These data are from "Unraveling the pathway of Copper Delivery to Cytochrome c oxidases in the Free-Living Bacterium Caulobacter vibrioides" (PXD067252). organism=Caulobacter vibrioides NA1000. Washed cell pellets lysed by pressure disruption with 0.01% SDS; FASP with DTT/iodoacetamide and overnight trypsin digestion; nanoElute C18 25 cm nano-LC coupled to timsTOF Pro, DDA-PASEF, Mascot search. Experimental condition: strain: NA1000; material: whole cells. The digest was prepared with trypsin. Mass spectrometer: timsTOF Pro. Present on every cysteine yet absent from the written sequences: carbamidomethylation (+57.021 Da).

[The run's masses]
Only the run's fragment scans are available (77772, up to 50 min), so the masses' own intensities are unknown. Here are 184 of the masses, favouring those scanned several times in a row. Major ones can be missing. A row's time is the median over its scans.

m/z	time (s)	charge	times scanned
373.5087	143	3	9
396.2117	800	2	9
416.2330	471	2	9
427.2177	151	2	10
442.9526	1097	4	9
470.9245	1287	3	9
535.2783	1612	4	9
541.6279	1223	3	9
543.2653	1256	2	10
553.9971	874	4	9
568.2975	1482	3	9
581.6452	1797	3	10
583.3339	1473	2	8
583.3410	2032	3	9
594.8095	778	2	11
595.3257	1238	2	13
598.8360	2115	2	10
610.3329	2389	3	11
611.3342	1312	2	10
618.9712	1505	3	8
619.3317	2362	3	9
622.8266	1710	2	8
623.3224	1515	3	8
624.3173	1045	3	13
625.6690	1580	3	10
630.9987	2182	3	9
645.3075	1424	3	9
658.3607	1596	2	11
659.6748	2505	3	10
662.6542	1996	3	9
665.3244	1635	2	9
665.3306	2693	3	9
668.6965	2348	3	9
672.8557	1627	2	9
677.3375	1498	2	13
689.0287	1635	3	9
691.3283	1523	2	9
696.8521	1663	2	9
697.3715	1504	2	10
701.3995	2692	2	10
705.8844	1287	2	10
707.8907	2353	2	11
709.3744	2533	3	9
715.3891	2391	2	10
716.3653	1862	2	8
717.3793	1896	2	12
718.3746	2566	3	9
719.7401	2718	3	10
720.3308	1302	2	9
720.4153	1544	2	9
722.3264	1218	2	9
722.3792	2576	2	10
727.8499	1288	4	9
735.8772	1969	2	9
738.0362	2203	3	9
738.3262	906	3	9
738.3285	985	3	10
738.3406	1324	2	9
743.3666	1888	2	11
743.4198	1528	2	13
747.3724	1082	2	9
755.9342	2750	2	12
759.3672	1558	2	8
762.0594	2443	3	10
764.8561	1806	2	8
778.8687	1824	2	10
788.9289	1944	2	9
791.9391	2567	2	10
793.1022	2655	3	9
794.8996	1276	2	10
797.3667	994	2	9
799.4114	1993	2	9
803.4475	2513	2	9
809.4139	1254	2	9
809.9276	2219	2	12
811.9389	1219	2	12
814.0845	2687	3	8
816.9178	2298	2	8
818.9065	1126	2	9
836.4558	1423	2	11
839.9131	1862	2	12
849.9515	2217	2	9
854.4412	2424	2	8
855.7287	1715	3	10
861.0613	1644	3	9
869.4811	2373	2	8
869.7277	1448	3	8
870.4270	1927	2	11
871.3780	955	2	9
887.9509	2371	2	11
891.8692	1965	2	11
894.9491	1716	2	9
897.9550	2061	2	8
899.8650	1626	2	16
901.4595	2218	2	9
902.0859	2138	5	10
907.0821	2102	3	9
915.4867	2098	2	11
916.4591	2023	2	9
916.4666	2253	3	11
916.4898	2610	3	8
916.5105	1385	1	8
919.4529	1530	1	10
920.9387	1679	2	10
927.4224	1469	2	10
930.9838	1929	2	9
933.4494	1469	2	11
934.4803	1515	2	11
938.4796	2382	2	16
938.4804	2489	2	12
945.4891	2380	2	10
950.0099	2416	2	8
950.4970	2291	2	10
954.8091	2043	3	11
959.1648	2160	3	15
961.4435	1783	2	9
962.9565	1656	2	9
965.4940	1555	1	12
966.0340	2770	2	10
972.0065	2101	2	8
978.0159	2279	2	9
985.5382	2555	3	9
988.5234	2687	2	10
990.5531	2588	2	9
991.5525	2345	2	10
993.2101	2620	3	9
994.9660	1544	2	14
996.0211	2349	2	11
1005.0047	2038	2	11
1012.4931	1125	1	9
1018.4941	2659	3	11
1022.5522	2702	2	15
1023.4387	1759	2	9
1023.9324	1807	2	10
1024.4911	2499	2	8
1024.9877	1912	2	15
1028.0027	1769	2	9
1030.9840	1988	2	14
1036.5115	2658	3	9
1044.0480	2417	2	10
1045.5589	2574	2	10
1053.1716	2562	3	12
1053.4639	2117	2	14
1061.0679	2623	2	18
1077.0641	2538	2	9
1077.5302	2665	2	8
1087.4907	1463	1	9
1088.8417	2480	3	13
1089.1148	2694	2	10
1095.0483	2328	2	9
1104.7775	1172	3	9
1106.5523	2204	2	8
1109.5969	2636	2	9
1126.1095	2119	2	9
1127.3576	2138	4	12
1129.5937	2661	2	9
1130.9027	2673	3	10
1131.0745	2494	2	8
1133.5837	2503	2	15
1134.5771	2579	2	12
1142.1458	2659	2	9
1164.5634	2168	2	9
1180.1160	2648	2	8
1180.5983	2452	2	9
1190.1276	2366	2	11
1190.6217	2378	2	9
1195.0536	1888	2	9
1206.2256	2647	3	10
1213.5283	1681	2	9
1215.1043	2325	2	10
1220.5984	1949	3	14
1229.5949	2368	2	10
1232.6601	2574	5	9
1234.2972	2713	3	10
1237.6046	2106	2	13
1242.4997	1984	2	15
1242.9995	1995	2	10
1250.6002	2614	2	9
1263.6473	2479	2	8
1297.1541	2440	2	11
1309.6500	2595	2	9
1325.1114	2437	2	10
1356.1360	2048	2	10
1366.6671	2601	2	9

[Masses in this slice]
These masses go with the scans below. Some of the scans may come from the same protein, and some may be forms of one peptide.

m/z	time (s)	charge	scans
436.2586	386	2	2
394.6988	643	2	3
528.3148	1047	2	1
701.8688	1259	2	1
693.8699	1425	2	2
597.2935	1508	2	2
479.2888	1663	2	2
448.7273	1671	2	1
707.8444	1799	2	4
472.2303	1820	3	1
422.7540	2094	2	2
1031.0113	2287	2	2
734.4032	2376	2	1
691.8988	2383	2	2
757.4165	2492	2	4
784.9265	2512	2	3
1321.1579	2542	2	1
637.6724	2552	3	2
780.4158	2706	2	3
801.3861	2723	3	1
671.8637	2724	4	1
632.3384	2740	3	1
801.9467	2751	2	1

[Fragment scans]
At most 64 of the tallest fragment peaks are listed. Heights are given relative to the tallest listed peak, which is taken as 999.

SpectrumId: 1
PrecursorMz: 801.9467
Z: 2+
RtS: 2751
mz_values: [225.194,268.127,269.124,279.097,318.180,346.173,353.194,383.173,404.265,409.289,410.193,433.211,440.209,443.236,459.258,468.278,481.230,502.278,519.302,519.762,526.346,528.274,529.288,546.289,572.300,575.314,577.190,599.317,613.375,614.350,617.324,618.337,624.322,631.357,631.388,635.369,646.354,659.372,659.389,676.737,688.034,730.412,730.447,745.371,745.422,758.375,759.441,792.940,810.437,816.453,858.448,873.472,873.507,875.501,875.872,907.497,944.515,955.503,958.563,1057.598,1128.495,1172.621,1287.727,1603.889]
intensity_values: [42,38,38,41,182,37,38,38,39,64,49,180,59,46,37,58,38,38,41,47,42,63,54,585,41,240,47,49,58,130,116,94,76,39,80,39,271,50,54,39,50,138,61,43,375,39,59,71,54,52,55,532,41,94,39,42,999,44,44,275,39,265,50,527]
First choice: IGFLDIAGAVAGTLER (near certain, 99%)
Protein: 1-deoxy-D-xylulose 5-phosphate reductoisomerase (dxr, B8GWR7)
What each peak is: 318.180: b3; 528.274: b5-H2O; 546.289: b5; 575.314: y5; 646.354: y6; 659.372: b6; 730.412: b7; 745.422: y7; 792.940: prec-H2O++; 816.453: y8; 873.472: y9; 944.515: y10; 1057.598: y11; 1172.621: y12

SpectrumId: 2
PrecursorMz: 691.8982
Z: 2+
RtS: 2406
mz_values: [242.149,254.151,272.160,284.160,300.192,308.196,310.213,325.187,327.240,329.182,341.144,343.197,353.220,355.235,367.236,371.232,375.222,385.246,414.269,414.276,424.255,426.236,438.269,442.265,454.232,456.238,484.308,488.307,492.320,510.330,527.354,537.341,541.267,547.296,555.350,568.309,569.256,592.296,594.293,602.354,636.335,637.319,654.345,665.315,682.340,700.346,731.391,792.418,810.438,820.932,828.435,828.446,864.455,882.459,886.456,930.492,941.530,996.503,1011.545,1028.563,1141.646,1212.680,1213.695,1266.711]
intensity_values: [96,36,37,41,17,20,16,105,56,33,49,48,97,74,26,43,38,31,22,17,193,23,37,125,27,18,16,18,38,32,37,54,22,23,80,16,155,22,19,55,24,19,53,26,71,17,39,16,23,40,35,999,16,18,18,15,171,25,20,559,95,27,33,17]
First choice: VAAISLPENLDLK (near certain, 99%)
Protein: STAS domain protein (CCNA_00440, A0A0H3C3R0)
What each peak is: 242.149: b3; 254.151: internal-AIS-H2O; 272.160: internal-AIS; 327.240: a4; 341.144: internal-PEN; 343.197: internal-AAIS; 355.235: b4; 375.222: y3; 385.246: internal-AISL; 414.269: a5; 424.255: b5-H2O; 442.265: b5; 454.232: internal-LPEN; 488.307: y4; 527.354: a6; 537.341: b6-H2O; 555.350: b6; 569.256: internal-PENLD; 602.354: y5; 682.340: internal-PENLDL; 731.391: y6; 810.438: y7-H2O; 828.446: y7; 941.530: y8; 1028.563: y9; 1141.646: y10; 1212.680: y11

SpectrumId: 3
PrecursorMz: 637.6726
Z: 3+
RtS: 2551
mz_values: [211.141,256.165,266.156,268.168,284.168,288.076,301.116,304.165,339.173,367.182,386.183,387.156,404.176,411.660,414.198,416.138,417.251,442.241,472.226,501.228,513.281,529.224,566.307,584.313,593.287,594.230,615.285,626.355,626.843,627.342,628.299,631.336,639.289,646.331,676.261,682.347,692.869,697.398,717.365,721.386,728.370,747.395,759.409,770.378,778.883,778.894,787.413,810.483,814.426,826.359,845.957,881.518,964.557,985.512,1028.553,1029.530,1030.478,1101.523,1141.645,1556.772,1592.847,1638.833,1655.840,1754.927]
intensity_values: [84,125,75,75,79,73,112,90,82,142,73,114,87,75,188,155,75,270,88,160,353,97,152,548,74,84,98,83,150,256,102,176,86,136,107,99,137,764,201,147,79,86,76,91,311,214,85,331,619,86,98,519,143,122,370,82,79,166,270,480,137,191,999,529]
First choice: GVVVDGDQIM[+15.9949]AIIAAASHK (near certain, 99%)
Protein: Phosphoglucosamine mutase (glmM, B8GXK7)
What each peak is: 256.165: b3; 284.168: y2; 301.116: internal-GDQ; 414.198: internal-GDQI; 416.138: internal-DGDQ; 442.241: y4; 513.281: y5; 566.307: y6-H2O; 584.313: y6; 626.355: y12-H2O++; 626.843: y12-NH3++; 692.869: y13++; 697.398: y7; 721.386: y14++; 778.894: y15++; 810.483: y8; 881.518: y9; 964.557: y10-CH4SO; 1028.553: y10; 1030.478: b10; 1101.523: b11; 1141.645: y11; 1556.772: y15; 1638.833: y16-NH3; 1655.840: y16; 1754.927: y17

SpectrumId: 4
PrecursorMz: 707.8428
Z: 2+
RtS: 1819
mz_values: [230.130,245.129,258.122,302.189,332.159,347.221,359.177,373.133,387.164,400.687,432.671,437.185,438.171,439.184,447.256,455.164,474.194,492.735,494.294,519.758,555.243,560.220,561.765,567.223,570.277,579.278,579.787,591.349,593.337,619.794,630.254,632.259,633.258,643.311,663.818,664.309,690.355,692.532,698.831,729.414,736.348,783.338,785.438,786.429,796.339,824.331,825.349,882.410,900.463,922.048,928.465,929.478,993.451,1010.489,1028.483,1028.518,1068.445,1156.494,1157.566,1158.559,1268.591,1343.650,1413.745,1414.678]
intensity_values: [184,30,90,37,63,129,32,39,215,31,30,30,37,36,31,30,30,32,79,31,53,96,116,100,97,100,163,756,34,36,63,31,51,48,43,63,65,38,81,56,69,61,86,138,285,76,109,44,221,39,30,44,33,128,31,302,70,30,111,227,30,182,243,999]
First choice: AWEQDGHPFSIK (near certain, 99%)
Protein: STAS domain protein (CCNA_00440, A0A0H3C3R0)
What each peak is: 230.130: a2; 245.129: internal-PF; 258.122: b2; 332.159: internal-PFS; 359.177: a3; 373.133: internal-EQD; 387.164: b3; 438.171: internal-QDGH; 494.294: y4; 570.277: y10-H2O++; 579.278: y10++; 591.349: y5; 630.254: b5; 663.818: y11-NH3++; 698.831: prec-H2O++; 785.438: y7; 796.339: a7; 824.331: b7; 900.463: y8; 1010.489: y9-H2O; 1028.518: y9; 1068.445: b9; 1157.566: y10; 1268.591: b11; 1343.650: y11; 1414.678: prec

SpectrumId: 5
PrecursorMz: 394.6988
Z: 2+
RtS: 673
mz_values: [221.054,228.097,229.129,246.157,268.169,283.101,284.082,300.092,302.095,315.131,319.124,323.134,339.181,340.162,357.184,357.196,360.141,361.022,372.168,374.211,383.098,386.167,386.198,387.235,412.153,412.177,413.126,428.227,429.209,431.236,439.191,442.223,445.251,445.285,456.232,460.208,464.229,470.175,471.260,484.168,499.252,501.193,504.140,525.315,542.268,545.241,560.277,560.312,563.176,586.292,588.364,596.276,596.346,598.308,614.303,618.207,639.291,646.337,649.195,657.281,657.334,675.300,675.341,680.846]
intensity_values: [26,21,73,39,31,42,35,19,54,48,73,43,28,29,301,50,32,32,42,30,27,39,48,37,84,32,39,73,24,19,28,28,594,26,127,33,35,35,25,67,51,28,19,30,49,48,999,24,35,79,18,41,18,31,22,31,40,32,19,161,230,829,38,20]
First choice: IDDAQAR (very likely, 95%)
Protein: Phosphoglucosamine mutase (glmM, B8GXK7)
What each peak is: 229.129: y2-NH3; 246.157: y2; 302.095: internal-DDA; 315.131: internal-DAQ; 357.184: y3-NH3; 374.211: y3; 386.167: internal-DAQA; 428.227: y4-NH3; 445.251: y4; 542.268: y5-H2O; 560.277: y5; 596.276: b6-H2O; 675.300: y6

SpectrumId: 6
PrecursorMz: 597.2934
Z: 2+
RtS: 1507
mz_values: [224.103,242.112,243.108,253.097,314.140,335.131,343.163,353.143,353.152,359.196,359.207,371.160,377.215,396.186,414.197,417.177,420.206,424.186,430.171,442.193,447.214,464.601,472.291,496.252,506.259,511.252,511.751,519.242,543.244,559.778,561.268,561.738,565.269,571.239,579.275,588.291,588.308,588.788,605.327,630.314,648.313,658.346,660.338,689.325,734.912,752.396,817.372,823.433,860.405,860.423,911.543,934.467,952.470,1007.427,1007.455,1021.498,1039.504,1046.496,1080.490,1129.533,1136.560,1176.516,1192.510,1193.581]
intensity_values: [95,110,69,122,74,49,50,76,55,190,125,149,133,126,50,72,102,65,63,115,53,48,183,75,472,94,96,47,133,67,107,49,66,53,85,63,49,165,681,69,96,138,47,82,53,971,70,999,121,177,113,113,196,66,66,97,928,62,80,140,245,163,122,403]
First choice: GPSEAFVETTR (near certain, 99%)
Protein: STAS domain protein (CCNA_00440, A0A0H3C3R0)
What each peak is: 224.103: b3-H2O; 242.112: b3; 343.163: a4; 353.143: b4-H2O; 359.207: y3-H2O; 371.160: b4; 377.215: y3; 414.197: a5; 424.186: b5-H2O; 442.193: b5; 506.259: y4; 511.252: y9-H2O++; 511.751: y9-NH3++; 559.778: y10-H2O++; 588.291: prec-H2O++; 588.788: prec-NH3++; 605.327: y5; 752.396: y6; 817.372: b8; 823.433: y7; 934.467: y8-H2O; 952.470: y8; 1021.498: y9-H2O; 1039.504: y9; 1136.560: y10; 1193.581: prec

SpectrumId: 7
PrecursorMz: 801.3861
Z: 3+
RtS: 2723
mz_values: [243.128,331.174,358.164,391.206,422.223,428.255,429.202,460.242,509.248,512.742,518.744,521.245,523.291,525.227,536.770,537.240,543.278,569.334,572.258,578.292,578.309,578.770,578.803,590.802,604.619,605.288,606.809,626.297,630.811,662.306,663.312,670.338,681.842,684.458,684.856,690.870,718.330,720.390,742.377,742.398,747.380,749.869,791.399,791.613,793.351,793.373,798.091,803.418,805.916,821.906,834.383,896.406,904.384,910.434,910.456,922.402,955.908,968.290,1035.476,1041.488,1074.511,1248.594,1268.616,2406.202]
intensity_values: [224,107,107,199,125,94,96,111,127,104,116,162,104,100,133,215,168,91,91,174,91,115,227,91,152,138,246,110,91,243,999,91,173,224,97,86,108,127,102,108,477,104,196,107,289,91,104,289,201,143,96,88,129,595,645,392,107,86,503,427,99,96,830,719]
First choice: EAHAGAPLYMLGGVIEMGETEAR (near certain, 98%)
Protein: Hot dog superfamily thioesterase (CCNA_00361, A0A0H3C3E4)
What each peak is: 509.248: a6; 521.245: b10++; 537.240: b6; 605.288: y5; 662.306: y6; 747.380: b8; 793.351: y7; 904.384: y8-H2O; 910.434: b9; 922.402: y8; 1035.476: y9; 1041.488: b10; 1248.594: y12; 1268.616: b13

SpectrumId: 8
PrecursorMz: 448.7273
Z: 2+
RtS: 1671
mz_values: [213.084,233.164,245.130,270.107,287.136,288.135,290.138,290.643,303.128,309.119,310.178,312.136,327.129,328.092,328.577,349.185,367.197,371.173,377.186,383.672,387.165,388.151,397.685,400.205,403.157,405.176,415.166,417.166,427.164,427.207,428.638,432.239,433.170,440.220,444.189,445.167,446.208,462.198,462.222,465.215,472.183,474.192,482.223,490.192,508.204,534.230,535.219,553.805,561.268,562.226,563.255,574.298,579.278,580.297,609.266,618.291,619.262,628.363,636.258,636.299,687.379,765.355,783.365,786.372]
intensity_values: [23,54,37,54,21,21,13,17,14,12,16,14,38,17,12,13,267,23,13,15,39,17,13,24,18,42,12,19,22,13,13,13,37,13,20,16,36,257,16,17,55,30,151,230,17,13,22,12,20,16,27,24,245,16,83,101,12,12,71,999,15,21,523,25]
First choice: LFGPDGYK (near certain, 99%)
Protein: Phosphoglucosamine mutase (glmM, B8GXK7)
What each peak is: 213.084: internal-PD; 233.164: a2; 270.107: internal-GPD; 290.138: y5++; 310.178: y2; 327.129: internal-GPDG; 349.185: y3-H2O; 367.197: y3; 383.672: y7-NH3++; 433.170: internal-PDGY; 440.220: prec-NH3++; 482.223: y4; 561.268: y5-H2O; 579.278: y5; 618.291: y6-H2O; 619.262: y6-NH3; 636.299: y6; 765.355: y7-H2O; 783.365: y7

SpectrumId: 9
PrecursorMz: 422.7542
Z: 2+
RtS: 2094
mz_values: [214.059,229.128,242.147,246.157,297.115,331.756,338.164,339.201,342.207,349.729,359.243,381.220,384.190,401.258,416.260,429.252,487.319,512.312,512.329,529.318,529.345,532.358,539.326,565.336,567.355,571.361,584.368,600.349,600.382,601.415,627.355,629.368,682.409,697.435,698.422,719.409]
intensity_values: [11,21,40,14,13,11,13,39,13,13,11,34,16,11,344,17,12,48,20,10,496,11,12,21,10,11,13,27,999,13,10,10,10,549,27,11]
First choice: FPAIGIAR (near certain, 99%)
Protein: 1-deoxy-D-xylulose 5-phosphate reductoisomerase (dxr, B8GWR7)
What each peak is: 229.128: y2-NH3; 242.147: internal-AIG; 246.157: y2; 339.201: internal-PAIG; 359.243: y3; 416.260: y4; 429.252: b4; 512.312: y5-NH3; 529.345: y5; 600.382: y6; 697.435: y7

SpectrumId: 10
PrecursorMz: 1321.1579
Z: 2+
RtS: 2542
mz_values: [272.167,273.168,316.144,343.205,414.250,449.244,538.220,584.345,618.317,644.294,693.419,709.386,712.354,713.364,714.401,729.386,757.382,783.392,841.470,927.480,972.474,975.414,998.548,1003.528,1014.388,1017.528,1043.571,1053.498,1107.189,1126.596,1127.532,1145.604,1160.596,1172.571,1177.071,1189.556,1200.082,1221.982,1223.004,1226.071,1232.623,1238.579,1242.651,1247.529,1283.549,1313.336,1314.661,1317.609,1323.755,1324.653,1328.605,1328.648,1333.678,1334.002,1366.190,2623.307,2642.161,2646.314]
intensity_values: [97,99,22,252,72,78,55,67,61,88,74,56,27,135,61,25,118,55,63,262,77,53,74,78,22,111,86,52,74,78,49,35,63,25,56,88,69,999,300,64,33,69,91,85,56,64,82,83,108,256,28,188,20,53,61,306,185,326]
First choice: LSDAQELGIEALM[+15.9949]DQGLQEGLAAPR (very likely, 90%)
Protein: Phosphoglucosamine mutase (glmM, B8GXK7)
What each peak is: 272.167: y2; 343.205: y3; 414.250: y4; 584.345: y6; 644.294: b6; 757.382: b7; 927.480: b9

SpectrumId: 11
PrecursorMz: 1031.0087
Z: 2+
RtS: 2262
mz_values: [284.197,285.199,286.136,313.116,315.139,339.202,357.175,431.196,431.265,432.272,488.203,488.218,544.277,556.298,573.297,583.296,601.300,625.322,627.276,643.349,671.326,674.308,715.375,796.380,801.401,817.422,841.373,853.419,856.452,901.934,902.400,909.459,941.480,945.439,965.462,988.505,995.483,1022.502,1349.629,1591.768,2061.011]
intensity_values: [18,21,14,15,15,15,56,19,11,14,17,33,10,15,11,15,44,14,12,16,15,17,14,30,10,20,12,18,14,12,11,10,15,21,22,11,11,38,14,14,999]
First choice: ADLGIMISASHNSFADNGIK (very likely, 90%)
Protein: Phosphoglucosamine mutase (glmM, B8GXK7)
What each peak is: 357.175: b4; 431.265: y4; 583.296: b6-H2O; 601.300: b6; 674.308: y13++; 796.380: y15++; 941.480: b10-H2O; 965.462: y9; 995.483: y19++; 1022.502: prec-NH3++; 1591.768: y15; 2061.011: prec

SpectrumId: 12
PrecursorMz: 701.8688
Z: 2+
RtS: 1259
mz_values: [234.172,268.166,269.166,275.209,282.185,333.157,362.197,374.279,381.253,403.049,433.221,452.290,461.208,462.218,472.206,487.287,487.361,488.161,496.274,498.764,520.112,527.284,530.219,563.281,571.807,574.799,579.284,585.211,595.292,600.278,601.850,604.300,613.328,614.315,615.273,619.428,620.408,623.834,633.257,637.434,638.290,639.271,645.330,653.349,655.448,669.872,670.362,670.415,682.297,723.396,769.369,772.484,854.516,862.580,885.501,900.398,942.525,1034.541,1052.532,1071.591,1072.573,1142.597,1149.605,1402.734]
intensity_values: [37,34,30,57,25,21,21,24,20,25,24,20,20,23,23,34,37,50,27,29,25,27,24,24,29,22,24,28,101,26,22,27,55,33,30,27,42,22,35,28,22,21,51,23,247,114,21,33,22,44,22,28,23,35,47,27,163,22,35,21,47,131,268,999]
First choice: IM[+15.9949]AEGDDPALVKK (near certain, 99%)
Protein: Phosphoglucosamine mutase (glmM, B8GXK7)
What each peak is: 268.166: b3-CH4SO; 275.209: y2; 374.279: y3; 381.253: internal-PALV; 461.208: b4; 487.361: y4; 527.284: y10-H2O++; 571.807: y11++; 613.328: y12-CH4SO++; 633.257: b6; 645.330: y12++; 655.448: y6; 669.872: prec-CH4SO++; 885.501: y8; 942.525: y9; 1142.597: y11; 1402.734: prec

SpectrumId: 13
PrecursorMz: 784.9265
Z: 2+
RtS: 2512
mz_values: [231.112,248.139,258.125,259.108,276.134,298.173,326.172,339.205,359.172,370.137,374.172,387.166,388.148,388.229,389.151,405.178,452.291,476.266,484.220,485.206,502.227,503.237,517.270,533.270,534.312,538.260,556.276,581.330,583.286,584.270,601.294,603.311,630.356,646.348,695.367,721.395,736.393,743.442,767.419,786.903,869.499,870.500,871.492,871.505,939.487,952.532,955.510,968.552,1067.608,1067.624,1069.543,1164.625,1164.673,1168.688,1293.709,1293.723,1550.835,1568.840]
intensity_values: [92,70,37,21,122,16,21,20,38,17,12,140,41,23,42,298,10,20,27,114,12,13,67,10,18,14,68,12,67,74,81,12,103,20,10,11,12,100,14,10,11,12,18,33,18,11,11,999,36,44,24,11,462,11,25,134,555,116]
First choice: QFEPVPQLLENVR (near certain, 99%)
Protein: Phosphoglucosamine mutase (glmM, B8GXK7)
What each peak is: 248.139: a2; 258.125: b2-H2O; 259.108: b2-NH3; 276.134: b2; 326.172: internal-EPV; 374.172: internal-FEP; 387.166: b3-H2O; 388.148: b3-NH3; 388.229: y3; 405.178: b3; 476.266: y8-NH3++; 484.220: b4-H2O; 485.206: b4-NH3; 502.227: b4; 517.270: y4; 534.312: y9++; 581.330: internal-PQLLE; 583.286: b5-H2O; 584.270: b5-NH3; 601.294: b5; 630.356: y5; 695.367: internal-PQLLEN; 743.442: y6; 871.505: y7; 939.487: b8; 968.552: y8; 1067.624: y9; 1164.673: y10; 1293.709: y11; 1568.840: prec

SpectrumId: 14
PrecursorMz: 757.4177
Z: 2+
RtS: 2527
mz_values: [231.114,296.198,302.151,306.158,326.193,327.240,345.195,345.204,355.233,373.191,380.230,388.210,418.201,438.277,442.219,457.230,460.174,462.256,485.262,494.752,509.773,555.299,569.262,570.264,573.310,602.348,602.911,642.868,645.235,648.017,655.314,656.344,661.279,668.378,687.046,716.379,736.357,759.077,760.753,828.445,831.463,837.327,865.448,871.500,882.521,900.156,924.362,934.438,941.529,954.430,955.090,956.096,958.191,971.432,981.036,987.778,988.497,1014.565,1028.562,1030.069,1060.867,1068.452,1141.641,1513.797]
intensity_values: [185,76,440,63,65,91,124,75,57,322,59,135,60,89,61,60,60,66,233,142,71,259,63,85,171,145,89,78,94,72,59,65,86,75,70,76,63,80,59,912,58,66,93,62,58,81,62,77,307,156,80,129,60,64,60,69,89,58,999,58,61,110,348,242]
Against scan 2, the neutral mass is about 131.04 Da heavier. Recurring here: scan 2's y5, y7, y8, y9 and y10. Shifted by that mass: scan 2's b3 to 373.191 (b4 here), b5 to 573.310 (b6 here).
First choice: MVAAISLPENLDLK (near certain, 99%)
Protein: STAS domain protein (CCNA_00440, A0A0H3C3R0)
What each peak is: 231.114: b2; 302.151: b3; 345.195: a4; 355.233: internal-VAAI; 373.191: b4; 462.256: y8-H2O++; 555.299: b6-H2O; 573.310: b6; 602.348: y5; 668.378: b7-H2O; 828.445: y7; 941.529: y8; 1028.562: y9; 1141.641: y10

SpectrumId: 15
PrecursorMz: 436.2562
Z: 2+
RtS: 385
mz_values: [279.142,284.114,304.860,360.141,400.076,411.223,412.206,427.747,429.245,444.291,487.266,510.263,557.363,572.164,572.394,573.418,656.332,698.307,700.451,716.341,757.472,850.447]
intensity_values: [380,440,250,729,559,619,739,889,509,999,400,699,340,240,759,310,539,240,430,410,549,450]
First choice: NGQKVVAR (very likely, 90%)
Protein: Large ribosomal subunit protein bL34 (rpmH, B8H1F0)
What each peak is: 427.747: prec-NH3++; 444.291: y4; 510.263: b5-NH3; 572.394: y5; 700.451: y6; 757.472: y7

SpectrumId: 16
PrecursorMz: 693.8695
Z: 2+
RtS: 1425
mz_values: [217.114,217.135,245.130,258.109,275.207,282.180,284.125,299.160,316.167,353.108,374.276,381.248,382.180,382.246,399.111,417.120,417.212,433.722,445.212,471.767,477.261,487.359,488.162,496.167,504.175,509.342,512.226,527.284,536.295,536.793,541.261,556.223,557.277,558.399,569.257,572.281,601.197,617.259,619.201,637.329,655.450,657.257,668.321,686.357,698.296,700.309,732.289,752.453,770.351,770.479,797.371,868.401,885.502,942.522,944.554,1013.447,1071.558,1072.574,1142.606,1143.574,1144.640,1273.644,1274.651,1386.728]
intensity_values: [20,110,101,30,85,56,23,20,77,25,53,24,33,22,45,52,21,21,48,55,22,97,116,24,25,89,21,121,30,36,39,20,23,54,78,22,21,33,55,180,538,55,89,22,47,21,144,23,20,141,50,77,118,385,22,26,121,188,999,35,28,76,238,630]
Relative to scan 12, this peptide measures about 16.00 Da lighter. Shared peaks include that scan's y2, y3, y4, y6, y8, y9 and y11. Shifted by that mass, divided by the ion's charge: scan 12's b4 to 445.212, b6 to 617.259, y12++ to 637.329.
First choice: IMAEGDDPALVKK (near certain, 99%)
Protein: Phosphoglucosamine mutase (glmM, B8GXK7)
What each peak is: 217.135: a2; 245.130: b2; 258.109: internal-AEG; 275.207: y2; 282.180: internal-PAL; 284.125: internal-DPA; 316.167: b3; 374.276: y3; 381.248: internal-PALV; 445.212: b4; 471.767: y9++; 487.359: y4; 509.342: internal-PALVK; 527.284: y10-H2O++; 536.295: y10++; 536.793: y10++ 13C; 558.399: y5; 617.259: b6; 637.329: y12++; 655.450: y6; 732.289: b7; 752.453: y7-H2O; 770.479: y7; 885.502: y8; 942.522: y9; 1013.447: b10; 1071.558: y10; 1142.606: y11; 1273.644: y12; 1386.728: prec

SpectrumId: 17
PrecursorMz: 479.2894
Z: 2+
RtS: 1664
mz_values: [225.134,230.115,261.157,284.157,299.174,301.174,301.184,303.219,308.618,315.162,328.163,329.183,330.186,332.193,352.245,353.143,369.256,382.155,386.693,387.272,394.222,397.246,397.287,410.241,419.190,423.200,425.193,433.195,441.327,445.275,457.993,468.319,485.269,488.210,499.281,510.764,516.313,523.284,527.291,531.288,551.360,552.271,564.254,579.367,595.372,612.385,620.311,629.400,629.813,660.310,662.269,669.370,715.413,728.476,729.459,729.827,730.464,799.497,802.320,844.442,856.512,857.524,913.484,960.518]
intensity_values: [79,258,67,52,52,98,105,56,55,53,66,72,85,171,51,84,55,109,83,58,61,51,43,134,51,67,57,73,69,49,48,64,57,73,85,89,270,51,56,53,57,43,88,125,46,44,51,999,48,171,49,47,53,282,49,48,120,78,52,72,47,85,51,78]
First choice: TGAVIALANK (near certain, 99%)
Protein: 1-deoxy-D-xylulose 5-phosphate reductoisomerase (dxr, B8GWR7)
What each peak is: 230.115: b3; 261.157: y2; 299.174: internal-LAN; 315.162: y3-NH3; 329.183: b4; 332.193: y3; 445.275: y4; 499.281: y5-NH3; 516.313: y5; 629.400: y6; 728.476: y7; 799.497: y8; 856.512: y9

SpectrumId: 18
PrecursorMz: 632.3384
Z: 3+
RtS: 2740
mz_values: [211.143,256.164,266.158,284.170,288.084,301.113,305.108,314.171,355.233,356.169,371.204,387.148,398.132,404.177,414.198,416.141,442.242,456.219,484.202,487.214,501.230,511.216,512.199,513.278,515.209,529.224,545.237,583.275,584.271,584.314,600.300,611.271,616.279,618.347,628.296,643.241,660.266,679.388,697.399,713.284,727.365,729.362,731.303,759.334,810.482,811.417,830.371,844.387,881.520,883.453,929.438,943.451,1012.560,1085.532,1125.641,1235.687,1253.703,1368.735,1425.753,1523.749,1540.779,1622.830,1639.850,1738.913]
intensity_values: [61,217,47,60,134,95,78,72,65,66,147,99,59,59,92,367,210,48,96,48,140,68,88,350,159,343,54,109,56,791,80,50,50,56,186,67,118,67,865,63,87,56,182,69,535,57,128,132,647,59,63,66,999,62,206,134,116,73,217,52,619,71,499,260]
Compared with scan 3, this peptide measures about 16.00 Da lighter. Recurring here: that scan's b3, y2, y4, y5, y6, y7, y8 and y9. Moved by the same mass: scan 3's b11 to 1085.532, y10 to 1012.560, y11 to 1125.641, y15 to 1540.779, y16 to 1639.850.
First choice: GVVVDGDQIMAIIAAASHK (near certain, 99%)
Protein: Phosphoglucosamine mutase (glmM, B8GXK7)
What each peak is: 256.164: b3; 284.170: y2; 288.084: internal-DGD; 301.113: internal-GDQ; 314.171: internal-VVD; 355.233: b4; 371.204: y3; 387.148: internal-VDGD; 414.198: internal-GDQI; 416.141: internal-DGDQ; 442.242: y4; 513.278: y5; 584.314: y6; 618.347: y12-H2O++; 679.388: y7-H2O; 697.399: y7; 810.482: y8; 811.417: y16-H2O++; 881.520: y9; 883.453: b9; 1012.560: y10; 1085.532: b11; 1125.641: y11; 1235.687: y12-H2O; 1253.703: y12; 1368.735: y13; 1425.753: y14; 1523.749: y15-NH3; 1540.779: y15; 1622.830: y16-NH3; 1639.850: y16; 1738.913: y17

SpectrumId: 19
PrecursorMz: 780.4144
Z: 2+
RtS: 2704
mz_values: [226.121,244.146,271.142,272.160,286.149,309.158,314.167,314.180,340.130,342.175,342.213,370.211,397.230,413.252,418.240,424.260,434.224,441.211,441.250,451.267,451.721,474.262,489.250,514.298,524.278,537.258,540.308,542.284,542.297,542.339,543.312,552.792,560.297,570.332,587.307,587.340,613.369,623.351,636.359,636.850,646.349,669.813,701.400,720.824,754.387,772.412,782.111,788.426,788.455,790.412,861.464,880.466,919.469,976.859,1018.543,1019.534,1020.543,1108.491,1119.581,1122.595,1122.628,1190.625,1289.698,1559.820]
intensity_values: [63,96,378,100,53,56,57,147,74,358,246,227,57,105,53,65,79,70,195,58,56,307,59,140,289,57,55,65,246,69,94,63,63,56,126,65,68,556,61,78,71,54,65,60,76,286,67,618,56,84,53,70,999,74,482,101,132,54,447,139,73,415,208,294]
First choice: GGGVVATVMSNLGLER (near certain, 99%)
Protein: Phosphoglucosamine mutase (glmM, B8GXK7)
What each peak is: 271.142: b4; 272.160: internal-VAT; 286.149: y2-H2O; 370.211: b5; 413.252: a6; 441.250: b6; 451.721: y8-NH3++; 474.262: y4; 524.278: b7-H2O; 542.297: b7; 560.297: y10++; 570.332: y5-NH3; 587.307: y11-NH3++; 623.351: b8-H2O; 636.850: y12-NH3++; 701.400: y6; 754.387: b9-H2O; 772.412: b9; 788.426: y7; 919.469: y8; 1018.543: y9; 1119.581: y10; 1190.625: y11; 1289.698: y12

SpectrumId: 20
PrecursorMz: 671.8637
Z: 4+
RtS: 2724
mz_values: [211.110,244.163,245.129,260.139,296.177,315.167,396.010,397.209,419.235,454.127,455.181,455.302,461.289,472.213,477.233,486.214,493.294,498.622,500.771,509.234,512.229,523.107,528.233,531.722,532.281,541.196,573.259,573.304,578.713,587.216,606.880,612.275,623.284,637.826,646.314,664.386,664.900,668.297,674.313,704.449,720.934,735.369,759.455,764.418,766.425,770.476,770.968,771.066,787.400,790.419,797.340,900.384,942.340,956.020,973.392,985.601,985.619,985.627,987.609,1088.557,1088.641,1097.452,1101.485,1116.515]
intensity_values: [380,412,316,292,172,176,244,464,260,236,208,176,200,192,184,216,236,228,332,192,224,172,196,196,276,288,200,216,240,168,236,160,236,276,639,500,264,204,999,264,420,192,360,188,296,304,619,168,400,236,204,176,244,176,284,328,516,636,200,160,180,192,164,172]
First choice: TRDTAELNEDVLDNIPLAHIPLPK (very likely, 90%)
Protein: Magnesium transporter MgtE (CCNA_02256, A0A0H3CA80)
What each peak is: 244.163: y2; 461.289: internal-HIPL; 528.233: b5-NH3; 573.259: b10++; 606.880: y11++; 646.314: a6; 664.386: y12++; 674.313: b6; 704.449: y6; 720.934: y13++; 770.476: y14++; 787.400: b7; 985.619: y9

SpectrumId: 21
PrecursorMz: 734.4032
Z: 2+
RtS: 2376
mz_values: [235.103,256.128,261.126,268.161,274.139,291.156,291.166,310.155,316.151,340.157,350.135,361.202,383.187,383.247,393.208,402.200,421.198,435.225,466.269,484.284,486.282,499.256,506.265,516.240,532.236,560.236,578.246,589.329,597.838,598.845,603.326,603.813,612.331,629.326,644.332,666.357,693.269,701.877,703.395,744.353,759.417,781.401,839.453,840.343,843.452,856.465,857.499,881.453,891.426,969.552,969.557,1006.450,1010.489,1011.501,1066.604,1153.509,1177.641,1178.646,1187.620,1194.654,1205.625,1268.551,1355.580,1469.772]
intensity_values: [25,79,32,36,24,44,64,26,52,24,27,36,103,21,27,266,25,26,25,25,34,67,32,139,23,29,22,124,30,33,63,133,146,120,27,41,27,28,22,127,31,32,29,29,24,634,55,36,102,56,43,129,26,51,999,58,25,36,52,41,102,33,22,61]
First choice: TTAQPLPGVEIWR (near certain, 99%)
Protein: Hot dog superfamily thioesterase (CCNA_00361, A0A0H3C3E4)
What each peak is: 256.128: b3-H2O; 274.139: b3; 361.202: y2; 402.200: b4; 499.256: b5; 589.329: y10-NH3++; 597.838: y10++; 603.326: y4; 612.331: b6; 759.417: y6; 839.453: y7-NH3; 856.465: y7; 969.552: y8; 1066.604: y9; 1177.641: y10-NH3; 1178.646: y10-NH3 13C; 1194.654: y10
Probable second peptide in the scan: LSDFDFDLPEDR/2 at m/z 734.83, with 316.151: b3; 516.240: y4; 578.246: b5; 629.326: y5; 744.353: y6; 840.343: b7; 891.426: y7; 1006.450: y8; 1153.509: y9; 1268.551: y10; 1355.580: y11

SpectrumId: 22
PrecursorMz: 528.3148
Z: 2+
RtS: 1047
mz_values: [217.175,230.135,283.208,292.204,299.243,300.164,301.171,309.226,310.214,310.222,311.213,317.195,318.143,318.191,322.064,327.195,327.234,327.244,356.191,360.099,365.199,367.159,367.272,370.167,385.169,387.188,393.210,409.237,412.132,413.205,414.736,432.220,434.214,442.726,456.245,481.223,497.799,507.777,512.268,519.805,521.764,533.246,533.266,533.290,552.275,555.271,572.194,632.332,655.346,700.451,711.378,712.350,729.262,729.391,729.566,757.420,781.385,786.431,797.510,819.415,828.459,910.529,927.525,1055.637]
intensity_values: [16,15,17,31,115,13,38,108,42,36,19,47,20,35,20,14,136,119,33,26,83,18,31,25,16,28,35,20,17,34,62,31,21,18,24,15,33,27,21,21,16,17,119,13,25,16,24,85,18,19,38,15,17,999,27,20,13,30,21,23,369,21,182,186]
First choice: KVVPVTDAAR (near certain, 99%)
Protein: Hot dog superfamily thioesterase (CCNA_00361, A0A0H3C3E4)
What each peak is: 299.243: a3; 300.164: y3-NH3; 309.226: b3-H2O; 310.214: b3-NH3; 317.195: y3; 327.244: b3; 356.191: y7-H2O++; 365.199: y7++; 387.188: internal-VTDA; 413.205: internal-PVTD; 414.736: y8++; 432.220: y4; 519.805: prec-NH3++; 533.266: y5; 632.332: y6; 711.378: y7-H2O; 729.391: y7; 828.459: y8; 927.525: y9

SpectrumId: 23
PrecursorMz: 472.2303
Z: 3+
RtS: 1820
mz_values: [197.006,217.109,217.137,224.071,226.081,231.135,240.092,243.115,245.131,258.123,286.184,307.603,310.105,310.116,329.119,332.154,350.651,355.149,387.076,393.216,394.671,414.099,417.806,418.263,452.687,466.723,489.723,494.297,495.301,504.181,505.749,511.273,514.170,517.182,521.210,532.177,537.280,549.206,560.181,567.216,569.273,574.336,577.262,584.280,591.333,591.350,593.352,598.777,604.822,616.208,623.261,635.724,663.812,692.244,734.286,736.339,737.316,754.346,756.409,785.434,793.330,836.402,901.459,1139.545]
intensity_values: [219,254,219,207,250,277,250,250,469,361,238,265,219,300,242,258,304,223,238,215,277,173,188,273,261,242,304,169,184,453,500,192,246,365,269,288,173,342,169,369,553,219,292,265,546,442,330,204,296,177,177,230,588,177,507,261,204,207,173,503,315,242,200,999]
The same neutral mass as scan 4, at another charge and at about the same time. Shared peaks include scan 4's b2, y4, y5 and y7.
First choice: AWEQDGHPFSIK (very likely, 90%)
Protein: STAS domain protein (CCNA_00440, A0A0H3C3R0)
What each peak is: 258.123: b2; 310.116: internal-DGH; 393.216: y7++; 452.687: b8-NH3++; 494.297: y4; 505.749: y9-H2O++; 591.350: y5; 663.812: y11-NH3++; 785.434: y7; 1139.545: y10-H2O

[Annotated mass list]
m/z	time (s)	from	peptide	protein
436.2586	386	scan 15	NGQKVVAR	rpmH
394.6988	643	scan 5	IDDAQAR	glmM
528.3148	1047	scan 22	KVVPVTDAAR	Hot dog superfamily thioesterase (A0A0H3C3E4)
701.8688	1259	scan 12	IM[+15.9949]AEGDDPALVKK	glmM
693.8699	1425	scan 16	IMAEGDDPALVKK	glmM
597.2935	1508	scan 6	GPSEAFVETTR	STAS domain protein (A0A0H3C3R0)
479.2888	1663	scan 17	TGAVIALANK	dxr
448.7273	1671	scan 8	LFGPDGYK	glmM
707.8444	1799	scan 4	AWEQDGHPFSIK	STAS domain protein (A0A0H3C3R0)
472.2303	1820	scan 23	AWEQDGHPFSIK	STAS domain protein (A0A0H3C3R0)
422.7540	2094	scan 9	FPAIGIAR	dxr
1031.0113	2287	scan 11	ADLGIMISASHNSFADNGIK	glmM
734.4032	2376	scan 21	TTAQPLPGVEIWR	Hot dog superfamily thioesterase (A0A0H3C3E4)
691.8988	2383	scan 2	VAAISLPENLDLK	STAS domain protein (A0A0H3C3R0)
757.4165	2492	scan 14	MVAAISLPENLDLK	STAS domain protein (A0A0H3C3R0)
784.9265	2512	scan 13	QFEPVPQLLENVR	glmM
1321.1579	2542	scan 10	LSDAQELGIEALM[+15.9949]DQGLQEGLAAPR	glmM
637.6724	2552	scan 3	GVVVDGDQIM[+15.9949]AIIAAASHK	glmM
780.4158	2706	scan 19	GGGVVATVMSNLGLER	glmM
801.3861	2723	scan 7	EAHAGAPLYMLGGVIEMGETEAR	Hot dog superfamily thioesterase (A0A0H3C3E4)
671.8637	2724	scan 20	TRDTAELNEDVLDNIPLAHIPLPK	Magnesium transporter MgtE (A0A0H3CA80)
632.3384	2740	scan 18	GVVVDGDQIMAIIAAASHK	glmM
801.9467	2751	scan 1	IGFLDIAGAVAGTLER	dxr

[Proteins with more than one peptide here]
- Scans 1, 9 and 17: 3 peptides of 1-deoxy-D-xylulose 5-phosphate reductoisomerase (dxr, B8GWR7). These scans cover residues 119-128, 308-315 and 344-359 of its 399 residues.
- Scans 2, 4, 6, 14 and 23: 4 peptides of STAS domain protein (CCNA_00440, A0A0H3C3R0). These scans cover residues 1-14 and 55-77 of its 95 residues.
- Scans 3, 5, 8, 10, 11, 12, 13, 16, 18 and 19: 8 peptides of Phosphoglucosamine mutase (glmM, B8GXK7). These scans cover residues 95-147, 155-161, 258-276, 282-297, 370-382 and 424-436 of its 448 residues.
- Scans 7, 21 and 22: 3 peptides of Hot dog superfamily thioesterase (CCNA_00361, A0A0H3C3E4). These scans cover residues 2-14, 74-96 and 293-302 of its 315 residues.